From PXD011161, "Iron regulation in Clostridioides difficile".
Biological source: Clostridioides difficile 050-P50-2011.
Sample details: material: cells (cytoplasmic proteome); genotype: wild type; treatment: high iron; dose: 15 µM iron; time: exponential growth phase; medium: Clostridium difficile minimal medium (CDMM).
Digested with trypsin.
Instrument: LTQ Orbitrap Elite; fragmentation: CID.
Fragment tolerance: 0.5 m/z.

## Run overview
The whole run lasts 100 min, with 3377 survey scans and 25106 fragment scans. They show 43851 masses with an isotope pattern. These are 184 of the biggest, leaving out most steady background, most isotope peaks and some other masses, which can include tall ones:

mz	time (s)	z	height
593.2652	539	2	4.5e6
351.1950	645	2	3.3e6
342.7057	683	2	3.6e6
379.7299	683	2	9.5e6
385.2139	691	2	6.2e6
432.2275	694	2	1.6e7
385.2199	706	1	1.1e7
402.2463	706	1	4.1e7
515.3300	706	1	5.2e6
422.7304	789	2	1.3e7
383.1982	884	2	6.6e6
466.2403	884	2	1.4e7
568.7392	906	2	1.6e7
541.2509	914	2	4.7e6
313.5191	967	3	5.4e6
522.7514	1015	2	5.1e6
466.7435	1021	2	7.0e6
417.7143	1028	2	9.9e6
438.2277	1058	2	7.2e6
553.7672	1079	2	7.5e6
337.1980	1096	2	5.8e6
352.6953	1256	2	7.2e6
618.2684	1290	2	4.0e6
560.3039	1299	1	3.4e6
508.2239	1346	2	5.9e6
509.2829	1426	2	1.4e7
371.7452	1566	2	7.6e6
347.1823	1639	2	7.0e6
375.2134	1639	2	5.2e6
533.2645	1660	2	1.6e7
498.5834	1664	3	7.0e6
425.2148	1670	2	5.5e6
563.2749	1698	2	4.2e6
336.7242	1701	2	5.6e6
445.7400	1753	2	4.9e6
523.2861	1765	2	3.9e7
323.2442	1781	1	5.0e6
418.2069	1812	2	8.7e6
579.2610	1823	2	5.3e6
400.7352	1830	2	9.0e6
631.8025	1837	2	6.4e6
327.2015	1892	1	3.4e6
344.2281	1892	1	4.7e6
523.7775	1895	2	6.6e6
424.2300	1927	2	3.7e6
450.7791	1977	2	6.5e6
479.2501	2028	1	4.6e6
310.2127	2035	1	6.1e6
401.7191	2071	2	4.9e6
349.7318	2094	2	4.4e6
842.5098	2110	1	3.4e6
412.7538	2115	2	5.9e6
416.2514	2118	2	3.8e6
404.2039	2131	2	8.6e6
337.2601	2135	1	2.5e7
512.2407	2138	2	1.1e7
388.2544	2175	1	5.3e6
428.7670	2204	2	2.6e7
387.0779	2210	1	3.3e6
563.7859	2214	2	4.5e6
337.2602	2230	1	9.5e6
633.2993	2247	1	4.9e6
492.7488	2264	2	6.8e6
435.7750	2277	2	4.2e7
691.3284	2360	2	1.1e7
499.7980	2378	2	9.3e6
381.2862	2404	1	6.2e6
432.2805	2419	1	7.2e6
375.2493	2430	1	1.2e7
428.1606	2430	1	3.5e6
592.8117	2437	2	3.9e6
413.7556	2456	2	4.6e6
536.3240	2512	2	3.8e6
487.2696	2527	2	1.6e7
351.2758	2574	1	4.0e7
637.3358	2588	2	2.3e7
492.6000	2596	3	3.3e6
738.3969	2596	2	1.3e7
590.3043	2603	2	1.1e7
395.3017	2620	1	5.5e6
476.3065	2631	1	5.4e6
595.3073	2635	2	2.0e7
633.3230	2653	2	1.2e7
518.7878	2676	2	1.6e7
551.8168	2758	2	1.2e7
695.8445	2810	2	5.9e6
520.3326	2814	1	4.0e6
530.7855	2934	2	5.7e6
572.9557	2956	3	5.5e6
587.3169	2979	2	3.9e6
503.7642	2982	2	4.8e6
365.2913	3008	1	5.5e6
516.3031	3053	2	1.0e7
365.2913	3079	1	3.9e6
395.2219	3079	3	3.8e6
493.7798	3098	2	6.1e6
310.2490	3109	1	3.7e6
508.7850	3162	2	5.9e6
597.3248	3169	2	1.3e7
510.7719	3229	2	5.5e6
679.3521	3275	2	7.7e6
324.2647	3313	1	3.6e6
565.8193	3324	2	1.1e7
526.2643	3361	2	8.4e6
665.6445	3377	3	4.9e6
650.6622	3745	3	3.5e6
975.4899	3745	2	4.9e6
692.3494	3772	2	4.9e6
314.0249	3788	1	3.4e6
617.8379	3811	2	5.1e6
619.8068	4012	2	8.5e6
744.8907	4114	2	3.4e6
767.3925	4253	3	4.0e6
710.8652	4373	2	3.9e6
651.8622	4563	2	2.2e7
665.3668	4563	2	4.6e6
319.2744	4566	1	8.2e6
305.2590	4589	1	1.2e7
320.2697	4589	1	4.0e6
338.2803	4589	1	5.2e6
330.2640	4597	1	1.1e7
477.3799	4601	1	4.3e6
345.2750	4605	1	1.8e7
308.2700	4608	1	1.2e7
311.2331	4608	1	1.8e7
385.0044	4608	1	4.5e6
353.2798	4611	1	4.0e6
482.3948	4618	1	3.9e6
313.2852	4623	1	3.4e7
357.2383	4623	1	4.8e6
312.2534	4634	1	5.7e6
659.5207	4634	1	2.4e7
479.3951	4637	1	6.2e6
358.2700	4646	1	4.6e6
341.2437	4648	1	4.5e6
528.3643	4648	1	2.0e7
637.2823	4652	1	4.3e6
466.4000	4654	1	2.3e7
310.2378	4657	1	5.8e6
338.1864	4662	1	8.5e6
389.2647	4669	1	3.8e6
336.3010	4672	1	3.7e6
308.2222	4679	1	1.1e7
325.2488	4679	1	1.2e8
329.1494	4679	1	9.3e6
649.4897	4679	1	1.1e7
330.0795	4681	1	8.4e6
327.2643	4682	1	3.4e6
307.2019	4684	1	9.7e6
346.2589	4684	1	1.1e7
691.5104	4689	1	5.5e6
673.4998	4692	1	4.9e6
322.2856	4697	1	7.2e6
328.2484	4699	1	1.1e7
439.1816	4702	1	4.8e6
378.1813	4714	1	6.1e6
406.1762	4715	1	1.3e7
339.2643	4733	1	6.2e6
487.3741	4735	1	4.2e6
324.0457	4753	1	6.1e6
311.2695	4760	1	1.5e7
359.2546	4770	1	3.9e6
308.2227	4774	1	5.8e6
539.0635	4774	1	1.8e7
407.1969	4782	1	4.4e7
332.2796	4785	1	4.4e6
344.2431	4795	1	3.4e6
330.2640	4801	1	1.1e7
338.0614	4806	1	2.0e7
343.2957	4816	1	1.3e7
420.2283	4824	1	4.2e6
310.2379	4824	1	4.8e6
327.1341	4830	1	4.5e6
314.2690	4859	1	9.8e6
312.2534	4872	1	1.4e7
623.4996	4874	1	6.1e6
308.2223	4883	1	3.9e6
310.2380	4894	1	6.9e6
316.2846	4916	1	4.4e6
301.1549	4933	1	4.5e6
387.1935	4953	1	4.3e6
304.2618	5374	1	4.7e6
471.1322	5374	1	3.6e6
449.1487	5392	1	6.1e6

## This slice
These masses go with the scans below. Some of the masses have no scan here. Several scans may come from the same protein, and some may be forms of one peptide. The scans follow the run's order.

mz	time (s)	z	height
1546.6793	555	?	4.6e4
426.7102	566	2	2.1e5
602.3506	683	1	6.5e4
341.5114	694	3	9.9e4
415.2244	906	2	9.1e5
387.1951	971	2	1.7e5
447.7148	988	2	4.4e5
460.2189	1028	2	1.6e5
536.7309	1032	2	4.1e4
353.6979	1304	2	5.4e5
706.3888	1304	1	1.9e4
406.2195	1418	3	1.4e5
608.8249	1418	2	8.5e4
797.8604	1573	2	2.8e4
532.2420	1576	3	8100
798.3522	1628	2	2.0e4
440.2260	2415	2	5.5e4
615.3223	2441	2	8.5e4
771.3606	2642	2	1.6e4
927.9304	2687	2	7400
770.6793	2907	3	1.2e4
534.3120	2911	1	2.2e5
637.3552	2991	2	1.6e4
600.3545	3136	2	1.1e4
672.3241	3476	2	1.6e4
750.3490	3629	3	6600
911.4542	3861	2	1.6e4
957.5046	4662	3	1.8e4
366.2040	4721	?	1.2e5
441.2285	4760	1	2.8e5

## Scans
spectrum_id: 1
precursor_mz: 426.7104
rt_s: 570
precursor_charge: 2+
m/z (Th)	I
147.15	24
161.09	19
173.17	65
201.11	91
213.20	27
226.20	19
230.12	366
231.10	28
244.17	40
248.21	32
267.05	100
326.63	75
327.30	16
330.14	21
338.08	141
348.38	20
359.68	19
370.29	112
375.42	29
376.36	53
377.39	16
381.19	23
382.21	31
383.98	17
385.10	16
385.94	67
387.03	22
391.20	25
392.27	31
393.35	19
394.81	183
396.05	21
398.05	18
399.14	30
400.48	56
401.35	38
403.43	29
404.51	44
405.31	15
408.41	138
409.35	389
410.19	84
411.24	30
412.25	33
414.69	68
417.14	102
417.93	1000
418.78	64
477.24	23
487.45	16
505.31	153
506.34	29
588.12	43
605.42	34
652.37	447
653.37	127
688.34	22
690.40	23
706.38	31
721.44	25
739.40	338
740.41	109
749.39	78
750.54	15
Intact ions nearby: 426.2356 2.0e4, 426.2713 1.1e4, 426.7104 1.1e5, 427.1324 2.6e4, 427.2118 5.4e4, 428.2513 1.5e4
Annotation: {"147.15": "y1", "173.17": "a2", "201.11": "b2", "248.21": "y2", "330.14": "b3-H2O", "370.29": "y6^2", "376.36": "y3", "377.39": "y3 13C", "417.93": "prec-H2O^2", "477.24": "b4", "505.31": "y4", "506.34": "y4 13C", "605.42": "b5", "652.37": "y5", "653.37": "y5 13C", "688.34": "b6-H2O", "706.38": "b6", "721.44": "y6-H2O", "739.40": "y6", "740.41": "y6 13C"}
Assignment: LSM(ox)EQTK (confidence 99%)
Source protein: Membrane protein (SAMEA1710456_03668, A0AAX3H7B7)

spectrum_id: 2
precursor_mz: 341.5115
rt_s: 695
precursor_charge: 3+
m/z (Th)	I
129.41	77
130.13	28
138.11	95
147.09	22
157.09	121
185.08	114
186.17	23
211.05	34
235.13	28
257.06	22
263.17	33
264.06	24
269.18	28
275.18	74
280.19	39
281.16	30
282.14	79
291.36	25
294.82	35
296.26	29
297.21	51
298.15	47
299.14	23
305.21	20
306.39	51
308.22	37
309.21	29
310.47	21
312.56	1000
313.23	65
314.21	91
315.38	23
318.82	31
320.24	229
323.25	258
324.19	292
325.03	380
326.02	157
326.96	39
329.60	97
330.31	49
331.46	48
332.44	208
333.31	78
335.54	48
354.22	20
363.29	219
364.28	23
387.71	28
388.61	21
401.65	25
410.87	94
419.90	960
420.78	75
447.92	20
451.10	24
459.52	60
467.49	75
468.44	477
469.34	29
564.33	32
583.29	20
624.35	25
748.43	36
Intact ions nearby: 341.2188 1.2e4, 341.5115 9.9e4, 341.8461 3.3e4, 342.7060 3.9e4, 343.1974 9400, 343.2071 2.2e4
Annotation: {"138.11": "y2^2", "147.09": "y1", "157.09": "a2", "185.08": "b2", "275.18": "y2", "312.56": "y5^2 or y8^3", "363.29": "y6^2", "410.87": "y7-H2O^2", "419.90": "y7^2", "468.44": "y8^2", "624.35": "y5", "748.43": "b7"}
Assignment: SPLTSM(ox)DKK (confidence 99%)
Source protein: Transporter, Major Facilitator Superfamily (MFS) (dtpT_2, A0AB74R4Q3)

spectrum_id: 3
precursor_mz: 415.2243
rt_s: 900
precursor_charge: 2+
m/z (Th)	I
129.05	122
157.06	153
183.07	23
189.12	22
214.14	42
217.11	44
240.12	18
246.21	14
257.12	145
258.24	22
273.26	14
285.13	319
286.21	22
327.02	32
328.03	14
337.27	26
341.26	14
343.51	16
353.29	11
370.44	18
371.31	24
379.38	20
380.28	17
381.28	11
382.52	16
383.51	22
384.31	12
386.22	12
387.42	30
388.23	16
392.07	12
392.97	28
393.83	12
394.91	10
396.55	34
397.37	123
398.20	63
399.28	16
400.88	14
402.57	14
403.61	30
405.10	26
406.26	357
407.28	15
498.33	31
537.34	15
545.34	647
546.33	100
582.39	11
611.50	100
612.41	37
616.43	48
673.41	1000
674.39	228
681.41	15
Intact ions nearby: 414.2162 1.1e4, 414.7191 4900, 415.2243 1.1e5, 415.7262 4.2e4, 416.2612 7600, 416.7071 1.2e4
Annotation: {"129.05": "a2 or y1-H2O", "157.06": "b2", "214.14": "b3", "257.12": "a4", "285.13": "b4", "337.27": "y7^2", "406.26": "prec-H2O^2", "545.34": "y5", "546.33": "y5 13C", "616.43": "y6", "673.41": "y7", "674.39": "y7 13C"}
Assignment: GVGAPETAK (confidence 99%)
Source protein: Transporter, Major Facilitator Superfamily (MFS) (dtpT_2, A0AB74R4Q3)

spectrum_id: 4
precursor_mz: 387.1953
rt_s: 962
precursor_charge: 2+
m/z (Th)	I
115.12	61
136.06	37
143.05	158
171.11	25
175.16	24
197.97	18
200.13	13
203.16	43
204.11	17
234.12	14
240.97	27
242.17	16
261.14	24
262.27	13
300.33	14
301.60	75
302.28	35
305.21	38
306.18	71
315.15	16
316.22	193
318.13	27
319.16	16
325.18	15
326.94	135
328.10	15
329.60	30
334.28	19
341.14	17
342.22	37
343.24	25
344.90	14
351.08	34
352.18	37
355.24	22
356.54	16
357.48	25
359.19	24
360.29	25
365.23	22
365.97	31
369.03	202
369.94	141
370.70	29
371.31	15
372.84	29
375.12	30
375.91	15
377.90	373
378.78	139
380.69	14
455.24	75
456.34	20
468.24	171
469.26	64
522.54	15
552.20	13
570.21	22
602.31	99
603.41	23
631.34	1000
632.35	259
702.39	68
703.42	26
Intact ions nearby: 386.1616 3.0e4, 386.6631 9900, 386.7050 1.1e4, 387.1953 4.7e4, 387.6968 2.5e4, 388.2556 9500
Annotation: {"115.12": "a2", "136.06": "Y immonium", "143.05": "b2", "305.21": "y3", "306.18": "b3", "316.22": "y5^2", "377.90": "prec-H2O^2", "468.24": "y4", "469.26": "b4", "631.34": "y5", "632.35": "y5 13C", "702.39": "y6", "703.42": "y6 13C"}
Assignment: AAYYASK (confidence 65%); or AAYYSAK (confidence 30%)
More than one sequence is compatible with the scan.
Source protein: Transporter, Major Facilitator Superfamily (MFS) (dtpT_2, A0AB74R4Q3), if the peptide is right

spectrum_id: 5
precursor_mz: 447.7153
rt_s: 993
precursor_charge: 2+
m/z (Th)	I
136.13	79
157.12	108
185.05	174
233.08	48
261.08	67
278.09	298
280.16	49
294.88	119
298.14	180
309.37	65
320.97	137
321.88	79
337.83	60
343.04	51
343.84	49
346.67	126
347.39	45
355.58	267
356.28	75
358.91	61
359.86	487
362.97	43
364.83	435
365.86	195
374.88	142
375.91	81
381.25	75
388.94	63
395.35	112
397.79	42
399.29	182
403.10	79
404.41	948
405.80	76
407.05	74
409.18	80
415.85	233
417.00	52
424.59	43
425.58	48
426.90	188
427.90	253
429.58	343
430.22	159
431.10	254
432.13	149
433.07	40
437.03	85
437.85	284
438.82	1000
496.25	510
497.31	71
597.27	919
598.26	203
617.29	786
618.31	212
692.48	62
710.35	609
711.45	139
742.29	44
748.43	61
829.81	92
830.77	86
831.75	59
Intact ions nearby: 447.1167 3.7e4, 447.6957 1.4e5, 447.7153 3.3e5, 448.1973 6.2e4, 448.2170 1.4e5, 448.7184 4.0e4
Relative to scan 2, this peptide measures about 128.10 Da lighter. Shared peaks include scan 2's b2 and b7. Moved by the same mass, divided by the ion's charge: scan 2's y5 to 496.25 (y4 here), y8^2 to 404.41 (y7^2 here).
Annotation: {"157.12": "a2", "185.05": "b2", "280.16": "b3-H2O", "298.14": "b3", "381.25": "b4-H2O", "395.35": "y7-H2O^2", "399.29": "b4", "404.41": "y7^2", "409.18": "y3", "438.82": "prec-H2O^2", "496.25": "y4", "497.31": "y4 13C", "597.27": "y5", "598.26": "y5 13C", "710.35": "y6", "711.45": "y6 13C", "748.43": "b7"}
Assignment: SPLTSM(ox)DK (confidence 99%)
Source protein: Transporter, Major Facilitator Superfamily (MFS) (dtpT_2, A0AB74R4Q3)

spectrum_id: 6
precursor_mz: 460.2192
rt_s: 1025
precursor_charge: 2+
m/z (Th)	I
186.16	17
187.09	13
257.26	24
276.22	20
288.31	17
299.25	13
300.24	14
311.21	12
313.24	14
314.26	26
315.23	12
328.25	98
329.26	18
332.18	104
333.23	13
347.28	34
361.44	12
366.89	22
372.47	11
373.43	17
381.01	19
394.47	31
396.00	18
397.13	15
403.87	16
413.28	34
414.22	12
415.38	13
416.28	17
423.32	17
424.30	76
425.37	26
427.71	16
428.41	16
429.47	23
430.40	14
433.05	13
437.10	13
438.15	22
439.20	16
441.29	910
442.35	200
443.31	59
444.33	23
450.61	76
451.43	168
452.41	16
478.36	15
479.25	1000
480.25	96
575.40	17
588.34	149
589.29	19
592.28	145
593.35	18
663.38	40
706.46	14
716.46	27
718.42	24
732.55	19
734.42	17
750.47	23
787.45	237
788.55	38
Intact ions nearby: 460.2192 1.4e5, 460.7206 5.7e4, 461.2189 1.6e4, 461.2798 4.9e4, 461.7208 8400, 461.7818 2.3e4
Annotation: {"257.26": "b3", "314.26": "y3-H2O", "328.25": "b4", "332.18": "y3", "413.28": "a5", "424.30": "b5-NH3", "425.37": "b5-NH3 13C", "441.29": "b5", "442.35": "b5 13C", "451.43": "prec-H2O^2", "479.25": "y4", "480.25": "y4 13C", "588.34": "b6", "589.29": "b6 13C", "592.28": "y5", "593.35": "y5 13C", "663.38": "y6", "716.46": "b7", "787.45": "b8", "788.55": "b8 13C"}
Assignment: GQAAIM(ox)QAN (confidence 99%)
Source protein: Transporter, Major Facilitator Superfamily (MFS) (dtpT_2, A0AB74R4Q3)

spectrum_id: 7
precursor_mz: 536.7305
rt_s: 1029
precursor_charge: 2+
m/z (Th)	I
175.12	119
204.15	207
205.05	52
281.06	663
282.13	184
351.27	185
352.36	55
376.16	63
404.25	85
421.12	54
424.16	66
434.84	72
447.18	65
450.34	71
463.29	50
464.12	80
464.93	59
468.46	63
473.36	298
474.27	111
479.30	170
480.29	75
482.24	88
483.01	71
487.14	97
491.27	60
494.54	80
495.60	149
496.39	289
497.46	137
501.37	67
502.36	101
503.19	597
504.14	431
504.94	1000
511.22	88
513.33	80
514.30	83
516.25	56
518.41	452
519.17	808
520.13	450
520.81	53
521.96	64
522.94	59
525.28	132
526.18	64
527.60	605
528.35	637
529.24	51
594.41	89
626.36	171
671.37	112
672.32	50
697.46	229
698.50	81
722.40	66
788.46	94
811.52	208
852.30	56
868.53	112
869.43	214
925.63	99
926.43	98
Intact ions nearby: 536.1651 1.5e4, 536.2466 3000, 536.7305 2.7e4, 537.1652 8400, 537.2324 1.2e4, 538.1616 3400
Annotation: {"204.15": "y2", "351.27": "y3", "352.36": "y3 13C", "376.16": "b4", "434.84": "y8^2", "447.18": "b5", "463.29": "y9^2", "479.30": "y4", "480.29": "y4 13C", "527.60": "prec-H2O^2", "594.41": "b6", "626.36": "y5", "697.46": "y6", "698.50": "y6 13C", "722.40": "b7", "811.52": "y7", "852.30": "b8-NH3", "868.53": "y8", "869.43": "b8", "925.63": "y9"}
Assignment: M(ox)GGNAM(ox)QFGK (confidence 99%)
Source protein: ATP-dependent zinc metalloprotease FtsH (ftsH1, A0AAX3GV60)

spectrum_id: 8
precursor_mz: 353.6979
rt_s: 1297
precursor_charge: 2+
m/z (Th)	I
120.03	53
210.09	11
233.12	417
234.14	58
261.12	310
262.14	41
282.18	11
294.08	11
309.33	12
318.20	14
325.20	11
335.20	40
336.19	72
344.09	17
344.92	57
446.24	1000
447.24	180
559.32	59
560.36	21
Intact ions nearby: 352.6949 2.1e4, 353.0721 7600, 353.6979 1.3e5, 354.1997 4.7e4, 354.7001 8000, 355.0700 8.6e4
Annotation: {"233.12": "a2", "261.12": "b2", "318.20": "b3", "344.92": "prec-H2O^2", "446.24": "y5", "447.24": "y5 13C", "559.32": "y6"}
Assignment: FLGNAGK (confidence 98%)
Source protein: Transporter, Major Facilitator Superfamily (MFS) (dtpT_2, A0AB74R4Q3)

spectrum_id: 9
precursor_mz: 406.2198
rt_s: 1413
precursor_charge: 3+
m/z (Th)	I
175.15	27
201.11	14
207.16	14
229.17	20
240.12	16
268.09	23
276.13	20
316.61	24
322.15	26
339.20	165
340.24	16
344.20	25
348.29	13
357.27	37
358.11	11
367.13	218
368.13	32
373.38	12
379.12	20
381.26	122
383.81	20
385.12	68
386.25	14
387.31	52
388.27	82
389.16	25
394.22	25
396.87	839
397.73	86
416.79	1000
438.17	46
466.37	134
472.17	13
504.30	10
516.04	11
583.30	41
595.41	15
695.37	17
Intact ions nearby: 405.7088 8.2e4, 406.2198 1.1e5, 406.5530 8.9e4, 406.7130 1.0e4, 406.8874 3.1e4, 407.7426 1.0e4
Annotation: {"268.09": "b3-H2O", "276.13": "y2", "316.61": "y5^2", "367.13": "b4-H2O", "368.13": "b4-H2O 13C", "381.26": "y6^2", "385.12": "b4", "386.25": "b4 13C", "387.31": "y3-H2O", "388.27": "y3-NH3", "389.16": "y3-NH3 13C", "416.79": "y7^2", "438.17": "b5-H2O", "466.37": "y8^2"}
Assignment: EGVVAEKVEEK (confidence 99%)
Source protein: Transporter, Major Facilitator Superfamily (MFS) (dtpT_2, A0AB74R4Q3)

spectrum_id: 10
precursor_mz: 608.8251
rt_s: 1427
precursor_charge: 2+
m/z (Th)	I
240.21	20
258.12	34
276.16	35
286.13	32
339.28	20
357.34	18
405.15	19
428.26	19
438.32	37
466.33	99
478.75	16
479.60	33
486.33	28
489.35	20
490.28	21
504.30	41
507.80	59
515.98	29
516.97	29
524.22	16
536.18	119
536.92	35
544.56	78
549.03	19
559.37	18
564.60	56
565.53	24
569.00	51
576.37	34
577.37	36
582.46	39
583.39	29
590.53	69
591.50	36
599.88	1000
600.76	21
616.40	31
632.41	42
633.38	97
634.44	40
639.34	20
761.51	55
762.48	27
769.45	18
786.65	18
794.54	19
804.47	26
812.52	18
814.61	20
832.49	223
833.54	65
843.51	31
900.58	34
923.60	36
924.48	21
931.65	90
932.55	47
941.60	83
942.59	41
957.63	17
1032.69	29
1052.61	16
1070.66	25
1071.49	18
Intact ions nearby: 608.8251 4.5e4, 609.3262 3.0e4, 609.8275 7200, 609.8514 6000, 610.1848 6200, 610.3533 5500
Annotation: {"276.16": "y2", "286.13": "b3", "438.32": "b5-H2O", "466.33": "y8^2", "486.33": "y4-H2O", "504.30": "y4", "515.98": "y9^2", "536.18": "b10^2 or y10-NH3^2", "599.88": "prec-H2O^2", "632.41": "y5", "761.51": "y6", "762.48": "y6 13C", "812.52": "b8", "832.49": "y7", "833.54": "y7 13C", "923.60": "b9-H2O", "931.65": "y8", "932.55": "y8 13C", "941.60": "b9", "942.59": "b9 13C", "1052.61": "b10-H2O"}
Assignment: EGVVAEKVEEK (confidence 99%)
Source protein: Transporter, Major Facilitator Superfamily (MFS) (dtpT_2, A0AB74R4Q3)

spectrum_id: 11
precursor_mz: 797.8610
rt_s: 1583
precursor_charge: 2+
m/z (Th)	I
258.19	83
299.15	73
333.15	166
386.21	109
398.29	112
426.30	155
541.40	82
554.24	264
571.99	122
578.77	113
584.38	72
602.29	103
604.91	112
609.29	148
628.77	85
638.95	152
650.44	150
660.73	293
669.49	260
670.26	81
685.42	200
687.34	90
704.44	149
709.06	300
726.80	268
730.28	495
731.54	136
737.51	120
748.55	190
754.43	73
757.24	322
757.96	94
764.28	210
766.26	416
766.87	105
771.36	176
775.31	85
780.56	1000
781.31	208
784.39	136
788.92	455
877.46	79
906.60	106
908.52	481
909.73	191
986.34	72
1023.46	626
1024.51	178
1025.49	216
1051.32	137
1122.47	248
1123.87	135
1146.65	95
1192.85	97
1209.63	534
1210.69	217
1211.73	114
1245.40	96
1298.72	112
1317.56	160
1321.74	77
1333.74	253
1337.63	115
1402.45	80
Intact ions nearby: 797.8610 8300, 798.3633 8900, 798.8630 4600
Annotation: {"258.19": "b3", "333.15": "y3", "386.21": "b4", "554.24": "b6-H2O", "609.29": "y5", "669.49": "b7-H2O or y12^2", "687.34": "b7", "737.51": "y6", "754.43": "y14^2", "784.39": "b8-NH3", "788.92": "prec-H2O^2", "908.52": "y8", "986.34": "b10", "1023.46": "y9", "1024.51": "y9 13C", "1122.47": "y10", "1209.63": "y11", "1210.69": "y11 13C", "1333.74": "b13", "1337.63": "y12", "1402.45": "b14-H2O"}
Assignment: SGIQSVDNGQM(ox)EASR (confidence 99%)
Source protein: ABC transporter aminoacid-family permease (artQ_1, A0A031WFA8)

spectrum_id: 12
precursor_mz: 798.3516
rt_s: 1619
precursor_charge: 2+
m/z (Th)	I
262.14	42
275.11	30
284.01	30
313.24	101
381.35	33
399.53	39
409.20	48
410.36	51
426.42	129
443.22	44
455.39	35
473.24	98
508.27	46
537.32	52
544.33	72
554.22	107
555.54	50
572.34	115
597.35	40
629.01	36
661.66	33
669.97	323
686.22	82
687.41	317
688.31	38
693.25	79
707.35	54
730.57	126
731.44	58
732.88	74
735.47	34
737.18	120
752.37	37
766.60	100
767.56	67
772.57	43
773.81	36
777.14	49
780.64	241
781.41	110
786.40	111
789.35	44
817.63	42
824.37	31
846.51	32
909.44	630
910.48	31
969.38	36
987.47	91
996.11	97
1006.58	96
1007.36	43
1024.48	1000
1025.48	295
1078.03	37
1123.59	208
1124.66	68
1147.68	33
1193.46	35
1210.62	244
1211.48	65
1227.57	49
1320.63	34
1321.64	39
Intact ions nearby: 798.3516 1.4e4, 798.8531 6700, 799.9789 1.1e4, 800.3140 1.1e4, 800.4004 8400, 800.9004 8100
Annotation: {"262.14": "y2", "473.24": "b5", "544.33": "a6", "554.22": "b6-H2O", "572.34": "b6", "669.97": "y12^2", "687.41": "b7", "688.31": "b7 13C", "909.44": "y8", "910.48": "y8 13C", "987.47": "b10", "1024.48": "y9", "1025.48": "y9 13C", "1123.59": "y10", "1124.66": "y10 13C", "1193.46": "y11-NH3", "1210.62": "y11", "1211.48": "y11 13C", "1320.63": "y12-H2O", "1321.64": "y12-NH3"}
Assignment: SGIQSVDN(deam)GQM(ox)EASR (confidence 90%)
Source protein: ABC transporter aminoacid-family permease (artQ_1, A0A031WFA8)

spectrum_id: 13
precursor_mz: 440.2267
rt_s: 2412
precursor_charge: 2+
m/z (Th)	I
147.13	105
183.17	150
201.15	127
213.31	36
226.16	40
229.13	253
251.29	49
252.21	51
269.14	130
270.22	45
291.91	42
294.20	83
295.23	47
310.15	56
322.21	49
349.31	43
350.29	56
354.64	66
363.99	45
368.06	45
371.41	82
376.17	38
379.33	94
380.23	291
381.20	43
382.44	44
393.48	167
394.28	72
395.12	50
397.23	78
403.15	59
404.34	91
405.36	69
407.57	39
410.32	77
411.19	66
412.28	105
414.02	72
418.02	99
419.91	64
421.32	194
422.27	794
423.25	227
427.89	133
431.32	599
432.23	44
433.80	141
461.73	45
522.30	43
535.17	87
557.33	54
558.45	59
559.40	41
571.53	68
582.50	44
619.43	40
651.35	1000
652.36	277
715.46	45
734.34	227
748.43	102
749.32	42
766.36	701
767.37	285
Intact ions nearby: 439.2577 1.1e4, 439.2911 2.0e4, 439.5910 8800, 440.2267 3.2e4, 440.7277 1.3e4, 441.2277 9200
Annotation: {"147.13": "y1", "201.15": "a2", "229.13": "b2", "294.20": "y2", "431.32": "prec-H2O^2", "522.30": "y4", "651.35": "y5", "652.36": "y5 13C", "766.36": "y6", "767.37": "y6 13C"}
Assignment: IDEEVFK (confidence 99%)
Source protein: ATP-dependent zinc metalloprotease FtsH (ftsH1, A0AAX3GV60)

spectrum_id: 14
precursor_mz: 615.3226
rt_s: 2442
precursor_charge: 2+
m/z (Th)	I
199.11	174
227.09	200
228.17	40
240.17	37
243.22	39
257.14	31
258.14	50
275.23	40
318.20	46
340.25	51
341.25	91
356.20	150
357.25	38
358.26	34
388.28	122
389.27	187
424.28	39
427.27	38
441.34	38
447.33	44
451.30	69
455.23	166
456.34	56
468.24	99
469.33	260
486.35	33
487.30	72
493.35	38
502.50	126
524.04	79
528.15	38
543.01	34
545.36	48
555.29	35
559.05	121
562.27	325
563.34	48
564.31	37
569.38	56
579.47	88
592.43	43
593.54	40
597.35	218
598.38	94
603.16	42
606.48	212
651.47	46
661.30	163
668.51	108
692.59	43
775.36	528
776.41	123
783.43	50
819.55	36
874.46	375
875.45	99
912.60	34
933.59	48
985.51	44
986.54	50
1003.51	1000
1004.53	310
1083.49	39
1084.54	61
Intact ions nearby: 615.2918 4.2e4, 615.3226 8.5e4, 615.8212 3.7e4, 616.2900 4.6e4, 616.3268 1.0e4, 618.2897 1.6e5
Annotation: {"199.11": "a2", "227.09": "b2", "243.22": "y2-H2O", "318.20": "y3", "356.20": "b3", "357.25": "b3 13C", "388.28": "y7^2", "427.27": "a4", "447.33": "y4", "455.23": "b4", "456.34": "b4 13C", "502.50": "y9^2", "559.05": "y10^2", "562.27": "y5", "563.34": "y5 13C", "569.38": "b5", "606.48": "prec-H2O^2", "651.47": "b6-NH3", "661.30": "y6", "668.51": "b6", "775.36": "y7", "776.41": "y7 13C", "783.43": "b7", "874.46": "y8", "875.45": "y8 13C", "912.60": "b8", "985.51": "y9-H2O", "986.54": "y9-NH3", "1003.51": "y9", "1004.53": "y9 13C", "1083.49": "b10"}
Assignment: LIEVNVDEGNK (confidence 99%)
Source protein: Potassium/proton antiporter (KRQ00_002277, A0A9P3WRT8)

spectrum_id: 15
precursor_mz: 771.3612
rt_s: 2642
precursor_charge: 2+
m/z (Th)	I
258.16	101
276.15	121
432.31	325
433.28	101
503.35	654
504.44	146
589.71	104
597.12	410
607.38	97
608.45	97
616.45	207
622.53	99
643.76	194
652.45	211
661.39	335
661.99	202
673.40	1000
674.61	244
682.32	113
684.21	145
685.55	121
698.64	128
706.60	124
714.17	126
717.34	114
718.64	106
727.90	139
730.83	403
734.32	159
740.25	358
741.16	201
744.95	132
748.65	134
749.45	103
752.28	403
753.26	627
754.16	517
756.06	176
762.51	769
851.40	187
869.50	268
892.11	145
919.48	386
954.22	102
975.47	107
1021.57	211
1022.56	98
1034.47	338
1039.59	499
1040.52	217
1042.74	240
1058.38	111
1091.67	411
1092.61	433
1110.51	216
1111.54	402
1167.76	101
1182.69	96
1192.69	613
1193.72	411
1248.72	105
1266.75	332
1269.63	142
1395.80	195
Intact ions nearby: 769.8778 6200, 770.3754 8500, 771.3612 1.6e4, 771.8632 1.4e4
Annotation: {"258.16": "y2-H2O", "276.15": "y2", "432.31": "y4", "503.35": "y5", "504.44": "y5 13C", "597.12": "y12^2", "616.45": "y6", "661.39": "y13^2", "673.40": "y7", "752.28": "b7-H2O", "762.51": "prec-H2O^2", "851.40": "b8-H2O", "869.50": "b8", "919.48": "y9", "1021.57": "b10-H2O", "1022.56": "b10-H2O 13C", "1034.47": "y10", "1039.59": "b10", "1040.52": "b10 13C", "1091.67": "y11", "1092.61": "b11-H2O", "1110.51": "b11", "1167.76": "b12", "1192.69": "y12", "1193.72": "y12 13C", "1248.72": "b13-H2O", "1266.75": "b13", "1395.80": "b14"}
Assignment: GYETGDM(ox)VGLAGVEK (confidence 99%)
Source protein: Penicillin-binding protein with a N-terminal TonB-box (ftsI_2, A0AAX3GWR1)

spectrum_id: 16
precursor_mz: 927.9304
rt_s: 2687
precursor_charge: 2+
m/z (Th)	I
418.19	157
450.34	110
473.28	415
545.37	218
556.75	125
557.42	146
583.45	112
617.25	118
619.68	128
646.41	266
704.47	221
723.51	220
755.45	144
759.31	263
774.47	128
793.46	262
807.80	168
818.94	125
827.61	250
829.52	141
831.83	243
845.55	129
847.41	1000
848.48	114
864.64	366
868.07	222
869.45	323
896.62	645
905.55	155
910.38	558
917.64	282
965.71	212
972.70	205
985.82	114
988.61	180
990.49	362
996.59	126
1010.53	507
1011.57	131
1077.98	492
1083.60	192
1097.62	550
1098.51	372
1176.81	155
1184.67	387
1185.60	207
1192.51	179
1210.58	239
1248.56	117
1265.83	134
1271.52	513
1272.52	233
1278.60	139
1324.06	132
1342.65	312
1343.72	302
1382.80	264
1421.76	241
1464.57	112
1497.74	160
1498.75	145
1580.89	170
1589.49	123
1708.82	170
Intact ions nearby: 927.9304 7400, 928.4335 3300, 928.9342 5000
Annotation: {"473.28": "y4", "829.52": "y7-H2O", "845.55": "b9", "847.41": "y7", "848.48": "y7 13C", "990.49": "b10-H2O", "1010.53": "y8", "1011.57": "y8 13C", "1097.62": "y9", "1098.51": "y9 13C", "1184.67": "y10", "1185.60": "y10 13C", "1271.52": "y11", "1272.52": "y11 13C", "1342.65": "y12", "1343.72": "y12 13C", "1382.80": "b13", "1497.74": "b14", "1498.75": "b14 13C", "1708.82": "b16"}
Assignment: NGEVLASSSYPNYDPNK (confidence 99%)
Source protein: Penicillin-binding protein with a N-terminal TonB-box (ftsI_2, A0AAX3GWR1)

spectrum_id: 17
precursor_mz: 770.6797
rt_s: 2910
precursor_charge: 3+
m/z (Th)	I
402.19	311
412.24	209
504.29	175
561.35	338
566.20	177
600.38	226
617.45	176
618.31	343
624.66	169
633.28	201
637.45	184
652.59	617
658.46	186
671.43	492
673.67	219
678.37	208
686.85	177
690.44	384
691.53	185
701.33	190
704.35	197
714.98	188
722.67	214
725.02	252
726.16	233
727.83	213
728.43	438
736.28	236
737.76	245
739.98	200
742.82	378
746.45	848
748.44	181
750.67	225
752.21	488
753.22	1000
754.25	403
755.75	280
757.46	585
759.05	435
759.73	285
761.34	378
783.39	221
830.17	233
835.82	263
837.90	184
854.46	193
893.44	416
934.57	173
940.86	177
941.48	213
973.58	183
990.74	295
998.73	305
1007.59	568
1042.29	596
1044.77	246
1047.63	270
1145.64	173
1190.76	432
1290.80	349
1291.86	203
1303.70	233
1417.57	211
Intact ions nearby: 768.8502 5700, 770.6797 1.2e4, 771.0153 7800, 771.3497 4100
Annotation: {"402.19": "y3", "412.24": "b4-H2O", "504.29": "y8^2", "600.38": "y5-NH3", "617.45": "y5", "618.31": "y10^2", "652.59": "b12^2", "658.46": "b6", "739.98": "y12^2", "746.45": "y6", "893.44": "y7", "940.86": "y16^2", "990.74": "y17^2", "1007.59": "y8", "1303.70": "b12", "1417.57": "b13"}
Assignment: TNDVNNSSDENINFESQINR (confidence 99%)
Source protein: Penicillin-binding protein with a N-terminal TonB-box (ftsI_2, A0AAX3GWR1)

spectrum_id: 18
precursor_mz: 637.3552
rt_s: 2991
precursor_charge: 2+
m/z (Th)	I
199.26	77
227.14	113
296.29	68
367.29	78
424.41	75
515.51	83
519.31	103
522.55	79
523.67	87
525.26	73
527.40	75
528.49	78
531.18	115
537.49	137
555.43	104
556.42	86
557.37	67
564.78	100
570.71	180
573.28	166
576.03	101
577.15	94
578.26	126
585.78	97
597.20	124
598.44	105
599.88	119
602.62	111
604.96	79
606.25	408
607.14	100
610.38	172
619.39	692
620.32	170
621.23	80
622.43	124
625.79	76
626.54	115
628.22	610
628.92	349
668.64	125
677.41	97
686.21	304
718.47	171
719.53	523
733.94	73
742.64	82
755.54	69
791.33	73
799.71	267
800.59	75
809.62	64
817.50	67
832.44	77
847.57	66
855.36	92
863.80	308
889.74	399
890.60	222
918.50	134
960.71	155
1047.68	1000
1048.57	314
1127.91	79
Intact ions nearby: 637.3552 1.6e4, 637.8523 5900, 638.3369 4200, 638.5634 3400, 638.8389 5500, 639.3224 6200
Annotation: {"199.26": "a2", "296.29": "b3-H2O", "367.29": "b4-H2O", "424.41": "b5-H2O", "519.31": "y4", "537.49": "b6-H2O", "555.43": "b6", "606.25": "y5", "607.14": "y5 13C", "628.22": "prec-H2O^2", "668.64": "b7", "719.53": "y6", "755.54": "b8", "889.74": "y8", "890.60": "y8 13C", "960.71": "y9", "1047.68": "y10", "1048.57": "y10 13C", "1127.91": "b11"}
Assignment: LISAGILSQEDK (confidence 99%)
Source protein: Penicillin-binding protein with a N-terminal TonB-box (ftsI_2, A0AAX3GWR1)

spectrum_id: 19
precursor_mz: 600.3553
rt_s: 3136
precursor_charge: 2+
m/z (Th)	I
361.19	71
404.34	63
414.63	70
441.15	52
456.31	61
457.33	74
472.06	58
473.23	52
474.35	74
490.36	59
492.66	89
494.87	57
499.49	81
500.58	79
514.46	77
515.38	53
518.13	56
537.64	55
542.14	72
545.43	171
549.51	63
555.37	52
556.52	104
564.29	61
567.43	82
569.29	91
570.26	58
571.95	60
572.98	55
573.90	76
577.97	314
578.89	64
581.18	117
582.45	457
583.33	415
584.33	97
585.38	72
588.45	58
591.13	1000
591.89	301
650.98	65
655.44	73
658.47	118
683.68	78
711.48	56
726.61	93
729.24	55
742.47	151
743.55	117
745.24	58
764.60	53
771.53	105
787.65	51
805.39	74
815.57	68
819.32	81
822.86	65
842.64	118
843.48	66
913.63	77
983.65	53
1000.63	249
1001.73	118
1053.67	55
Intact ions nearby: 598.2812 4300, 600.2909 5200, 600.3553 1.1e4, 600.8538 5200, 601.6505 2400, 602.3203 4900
Annotation: {"361.19": "y3", "456.31": "y4-H2O", "474.35": "y4", "545.43": "y5", "591.13": "prec-H2O^2", "655.44": "b7", "658.47": "y6", "726.61": "b8", "771.53": "y7", "842.64": "y8", "843.48": "y8 13C", "913.63": "y9", "983.65": "y10-NH3", "1000.63": "y10", "1001.73": "y10 13C", "1053.67": "b11"}
Assignment: AQSAALIAIDVK (confidence 99%)
Source protein: Penicillin-binding protein with a N-terminal TonB-box (ftsI_2, A0AAX3GWR1)

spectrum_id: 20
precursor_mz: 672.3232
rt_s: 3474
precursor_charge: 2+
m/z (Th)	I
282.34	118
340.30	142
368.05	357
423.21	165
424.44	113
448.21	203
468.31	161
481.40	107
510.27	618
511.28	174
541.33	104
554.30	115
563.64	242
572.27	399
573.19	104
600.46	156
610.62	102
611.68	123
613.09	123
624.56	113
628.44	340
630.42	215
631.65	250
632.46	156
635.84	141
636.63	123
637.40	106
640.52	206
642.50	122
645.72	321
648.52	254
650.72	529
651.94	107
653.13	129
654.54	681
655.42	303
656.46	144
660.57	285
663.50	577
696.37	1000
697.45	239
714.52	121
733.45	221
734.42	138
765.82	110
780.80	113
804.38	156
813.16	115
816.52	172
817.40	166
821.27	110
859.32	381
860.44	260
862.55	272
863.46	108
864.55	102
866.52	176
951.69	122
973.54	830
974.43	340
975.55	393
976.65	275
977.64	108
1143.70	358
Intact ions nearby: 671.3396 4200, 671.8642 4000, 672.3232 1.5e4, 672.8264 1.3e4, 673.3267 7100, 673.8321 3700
Annotation: {"423.21": "y3", "468.31": "b5-NH3", "510.27": "y4", "511.28": "y4 13C", "572.27": "y9^2", "630.42": "b6-H2O", "648.52": "b6", "663.50": "prec-H2O^2", "696.37": "y5", "697.45": "y5 13C", "816.52": "b7-H2O", "859.32": "y6", "860.44": "y6 13C", "973.54": "y7", "974.43": "y7 13C", "1143.70": "y9"}
Assignment: SLGLNYWSTM(ox)R (confidence 99%)
Source protein: ABC transporter aminoacid-family permease (artQ_1, A0A031WFA8)

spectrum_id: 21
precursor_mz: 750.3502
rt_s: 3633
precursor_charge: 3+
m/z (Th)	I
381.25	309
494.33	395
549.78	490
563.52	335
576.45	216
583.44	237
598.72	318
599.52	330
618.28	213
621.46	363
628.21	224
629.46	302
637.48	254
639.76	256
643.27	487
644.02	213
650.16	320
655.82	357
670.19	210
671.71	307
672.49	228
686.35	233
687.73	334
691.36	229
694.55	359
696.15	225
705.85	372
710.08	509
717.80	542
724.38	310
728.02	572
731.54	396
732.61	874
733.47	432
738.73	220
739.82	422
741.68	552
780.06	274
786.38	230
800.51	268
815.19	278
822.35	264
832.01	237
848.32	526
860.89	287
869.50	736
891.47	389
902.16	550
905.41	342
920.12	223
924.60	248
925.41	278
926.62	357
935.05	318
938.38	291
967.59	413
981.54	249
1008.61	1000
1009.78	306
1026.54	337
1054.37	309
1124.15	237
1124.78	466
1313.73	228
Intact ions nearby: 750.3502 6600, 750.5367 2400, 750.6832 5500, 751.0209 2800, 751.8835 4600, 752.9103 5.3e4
Annotation: {"381.25": "y3", "494.33": "y4", "563.52": "b11^2", "576.45": "y5-NH3", "598.72": "b12^2", "800.51": "y14^2", "924.60": "y8", "935.05": "b18^2", "1008.61": "b19^2", "1026.54": "b10", "1124.78": "y10"}
Assignment: TSGALGYTM(ox)QVAEDESVLM(ox)SK (confidence 90%)
Source protein: ATP-dependent zinc metalloprotease FtsH (ftsH1, A0AAX3GV60)

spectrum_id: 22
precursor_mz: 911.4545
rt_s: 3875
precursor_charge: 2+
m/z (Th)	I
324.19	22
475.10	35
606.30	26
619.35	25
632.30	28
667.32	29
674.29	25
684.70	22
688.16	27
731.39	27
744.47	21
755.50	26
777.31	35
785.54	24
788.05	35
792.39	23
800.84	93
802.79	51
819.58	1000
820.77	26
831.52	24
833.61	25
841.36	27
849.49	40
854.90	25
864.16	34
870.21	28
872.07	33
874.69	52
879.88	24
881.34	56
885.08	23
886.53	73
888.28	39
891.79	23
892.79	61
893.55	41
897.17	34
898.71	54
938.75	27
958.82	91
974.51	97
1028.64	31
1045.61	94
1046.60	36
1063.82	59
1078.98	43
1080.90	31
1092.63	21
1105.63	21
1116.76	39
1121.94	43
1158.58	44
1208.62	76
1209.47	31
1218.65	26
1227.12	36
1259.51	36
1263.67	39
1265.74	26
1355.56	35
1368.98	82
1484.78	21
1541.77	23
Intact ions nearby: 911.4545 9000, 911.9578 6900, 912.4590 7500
Annotation: {"632.30": "y6", "819.58": "y15^2", "958.82": "y8", "1028.64": "y9-NH3", "1045.61": "y9", "1046.60": "y9 13C", "1158.58": "y10", "1368.98": "y12"}
Assignment: LAPGDPLISYYGDGVER (confidence 90%)
Source protein: ABC-type transport system, oligopeptide-family permease (oppB, Q18A49)

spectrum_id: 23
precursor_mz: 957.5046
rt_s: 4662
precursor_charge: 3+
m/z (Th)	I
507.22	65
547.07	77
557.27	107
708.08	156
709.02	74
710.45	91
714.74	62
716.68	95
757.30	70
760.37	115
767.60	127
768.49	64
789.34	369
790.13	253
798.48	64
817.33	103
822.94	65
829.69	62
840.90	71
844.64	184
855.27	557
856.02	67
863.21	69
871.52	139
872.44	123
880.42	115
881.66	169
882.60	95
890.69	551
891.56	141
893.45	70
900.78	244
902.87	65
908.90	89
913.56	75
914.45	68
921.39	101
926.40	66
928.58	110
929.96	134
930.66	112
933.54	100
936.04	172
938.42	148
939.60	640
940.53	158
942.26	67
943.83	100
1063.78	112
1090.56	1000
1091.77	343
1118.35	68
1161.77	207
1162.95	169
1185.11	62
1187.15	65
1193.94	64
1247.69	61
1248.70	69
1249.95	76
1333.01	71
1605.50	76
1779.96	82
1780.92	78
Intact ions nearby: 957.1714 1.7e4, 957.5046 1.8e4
Annotation: {"708.08": "b14-H2O^2", "710.45": "y6", "716.68": "b14^2 or b7", "767.60": "y7", "768.49": "y7 13C", "789.34": "b15-H2O^2", "798.48": "b15^2", "855.27": "b16^2", "880.42": "y8", "881.66": "b17-H2O^2", "890.69": "b17^2", "928.58": "y17^2", "929.96": "b18-H2O^2", "1090.56": "y10", "1161.77": "y11", "1162.95": "y11 13C", "1779.96": "b17", "1780.92": "b17 13C"}
Assignment: GQAAIM(ox)QANLVAFTYLAPIIGGYISDR with an M+1 precursor (confidence 80%); or GQAAIM(ox)QAN(deam)LVAFTYLAPIIGGYISDR (confidence 5%)
Either deamidation, or the instrument picked a heavier isotope.
Source protein: Transporter, Major Facilitator Superfamily (MFS) (dtpT_2, A0AB74R4Q3)

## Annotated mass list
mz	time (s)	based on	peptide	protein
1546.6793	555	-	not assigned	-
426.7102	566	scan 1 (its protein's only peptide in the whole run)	LSM(ox)EQTK	Membrane protein (A0AAX3H7B7) (rests on one peptide)
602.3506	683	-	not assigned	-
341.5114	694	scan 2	SPLTSM(ox)DKK	Transporter, Major Facilitator Superfamily (MFS) (A0AB74R4Q3)
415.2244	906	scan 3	GVGAPETAK	Transporter, Major Facilitator Superfamily (MFS) (A0AB74R4Q3)
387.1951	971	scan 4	AAYYASK (uncertain)	Transporter, Major Facilitator Superfamily (MFS) (A0AB74R4Q3), if the peptide is right
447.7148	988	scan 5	SPLTSM(ox)DK	Transporter, Major Facilitator Superfamily (MFS) (A0AB74R4Q3)
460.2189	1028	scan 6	GQAAIM(ox)QAN	Transporter, Major Facilitator Superfamily (MFS) (A0AB74R4Q3)
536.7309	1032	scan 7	M(ox)GGNAM(ox)QFGK	ftsH1
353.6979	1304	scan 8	FLGNAGK	Transporter, Major Facilitator Superfamily (MFS) (A0AB74R4Q3)
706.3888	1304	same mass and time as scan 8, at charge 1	FLGNAGK	Transporter, Major Facilitator Superfamily (MFS) (A0AB74R4Q3)
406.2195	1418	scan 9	EGVVAEKVEEK	Transporter, Major Facilitator Superfamily (MFS) (A0AB74R4Q3)
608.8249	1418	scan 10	EGVVAEKVEEK	Transporter, Major Facilitator Superfamily (MFS) (A0AB74R4Q3)
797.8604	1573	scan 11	SGIQSVDNGQM(ox)EASR	ABC transporter aminoacid-family permease (A0A031WFA8)
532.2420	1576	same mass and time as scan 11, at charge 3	SGIQSVDNGQM(ox)EASR	ABC transporter aminoacid-family permease (A0A031WFA8)
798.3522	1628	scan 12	SGIQSVDN(deam)GQM(ox)EASR	ABC transporter aminoacid-family permease (A0A031WFA8)
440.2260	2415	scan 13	IDEEVFK	ftsH1
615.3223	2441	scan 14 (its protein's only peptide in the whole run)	LIEVNVDEGNK	Potassium/proton antiporter (A0A9P3WRT8) (rests on one peptide)
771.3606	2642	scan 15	GYETGDM(ox)VGLAGVEK	Penicillin-binding protein with a N-terminal TonB-box (A0AAX3GWR1)
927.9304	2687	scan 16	NGEVLASSSYPNYDPNK	Penicillin-binding protein with a N-terminal TonB-box (A0AAX3GWR1)
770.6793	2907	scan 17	TNDVNNSSDENINFESQINR	Penicillin-binding protein with a N-terminal TonB-box (A0AAX3GWR1)
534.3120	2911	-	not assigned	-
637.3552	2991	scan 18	LISAGILSQEDK	Penicillin-binding protein with a N-terminal TonB-box (A0AAX3GWR1)
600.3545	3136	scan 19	AQSAALIAIDVK	Penicillin-binding protein with a N-terminal TonB-box (A0AAX3GWR1)
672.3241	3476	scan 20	SLGLNYWSTM(ox)R	ABC transporter aminoacid-family permease (A0A031WFA8)
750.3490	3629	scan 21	TSGALGYTM(ox)QVAEDESVLM(ox)SK	ftsH1
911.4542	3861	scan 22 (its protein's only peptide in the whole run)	LAPGDPLISYYGDGVER	oppB (rests on one peptide)
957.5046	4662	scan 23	GQAAIM(ox)QANLVAFTYLAPIIGGYISDR with an M+1 precursor (uncertain)	Transporter, Major Facilitator Superfamily (MFS) (A0AB74R4Q3)
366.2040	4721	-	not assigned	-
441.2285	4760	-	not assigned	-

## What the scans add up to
- Scans 2, 3, 5, 6, 8, 9, 10 and 23: 7 peptides of Transporter, Major Facilitator Superfamily (MFS) (dtpT_2, A0AB74R4Q3). These scans cover residues 54-80, 205-211, 216-226, 229-237 and 343-351 of its 451 residues. Scan 4 may belong here too.
- Scans 7, 13 and 21: 3 peptides of ATP-dependent zinc metalloprotease FtsH (ftsH1, A0AAX3GV60). These scans cover residues 139-148, 453-473 and 554-560 of its 605 residues.
- Scans 11, 12 and 20: 2 peptides of ABC transporter aminoacid-family permease (artQ_1, A0A031WFA8). These scans cover residues 116-141 of its 225 residues.
- Scans 15, 16, 17, 18 and 19: 5 peptides of Penicillin-binding protein with a N-terminal TonB-box (ftsI_2, A0AAX3GWR1). These scans cover residues 160-171, 327-341, 424-452 and 973-992 of its 992 residues.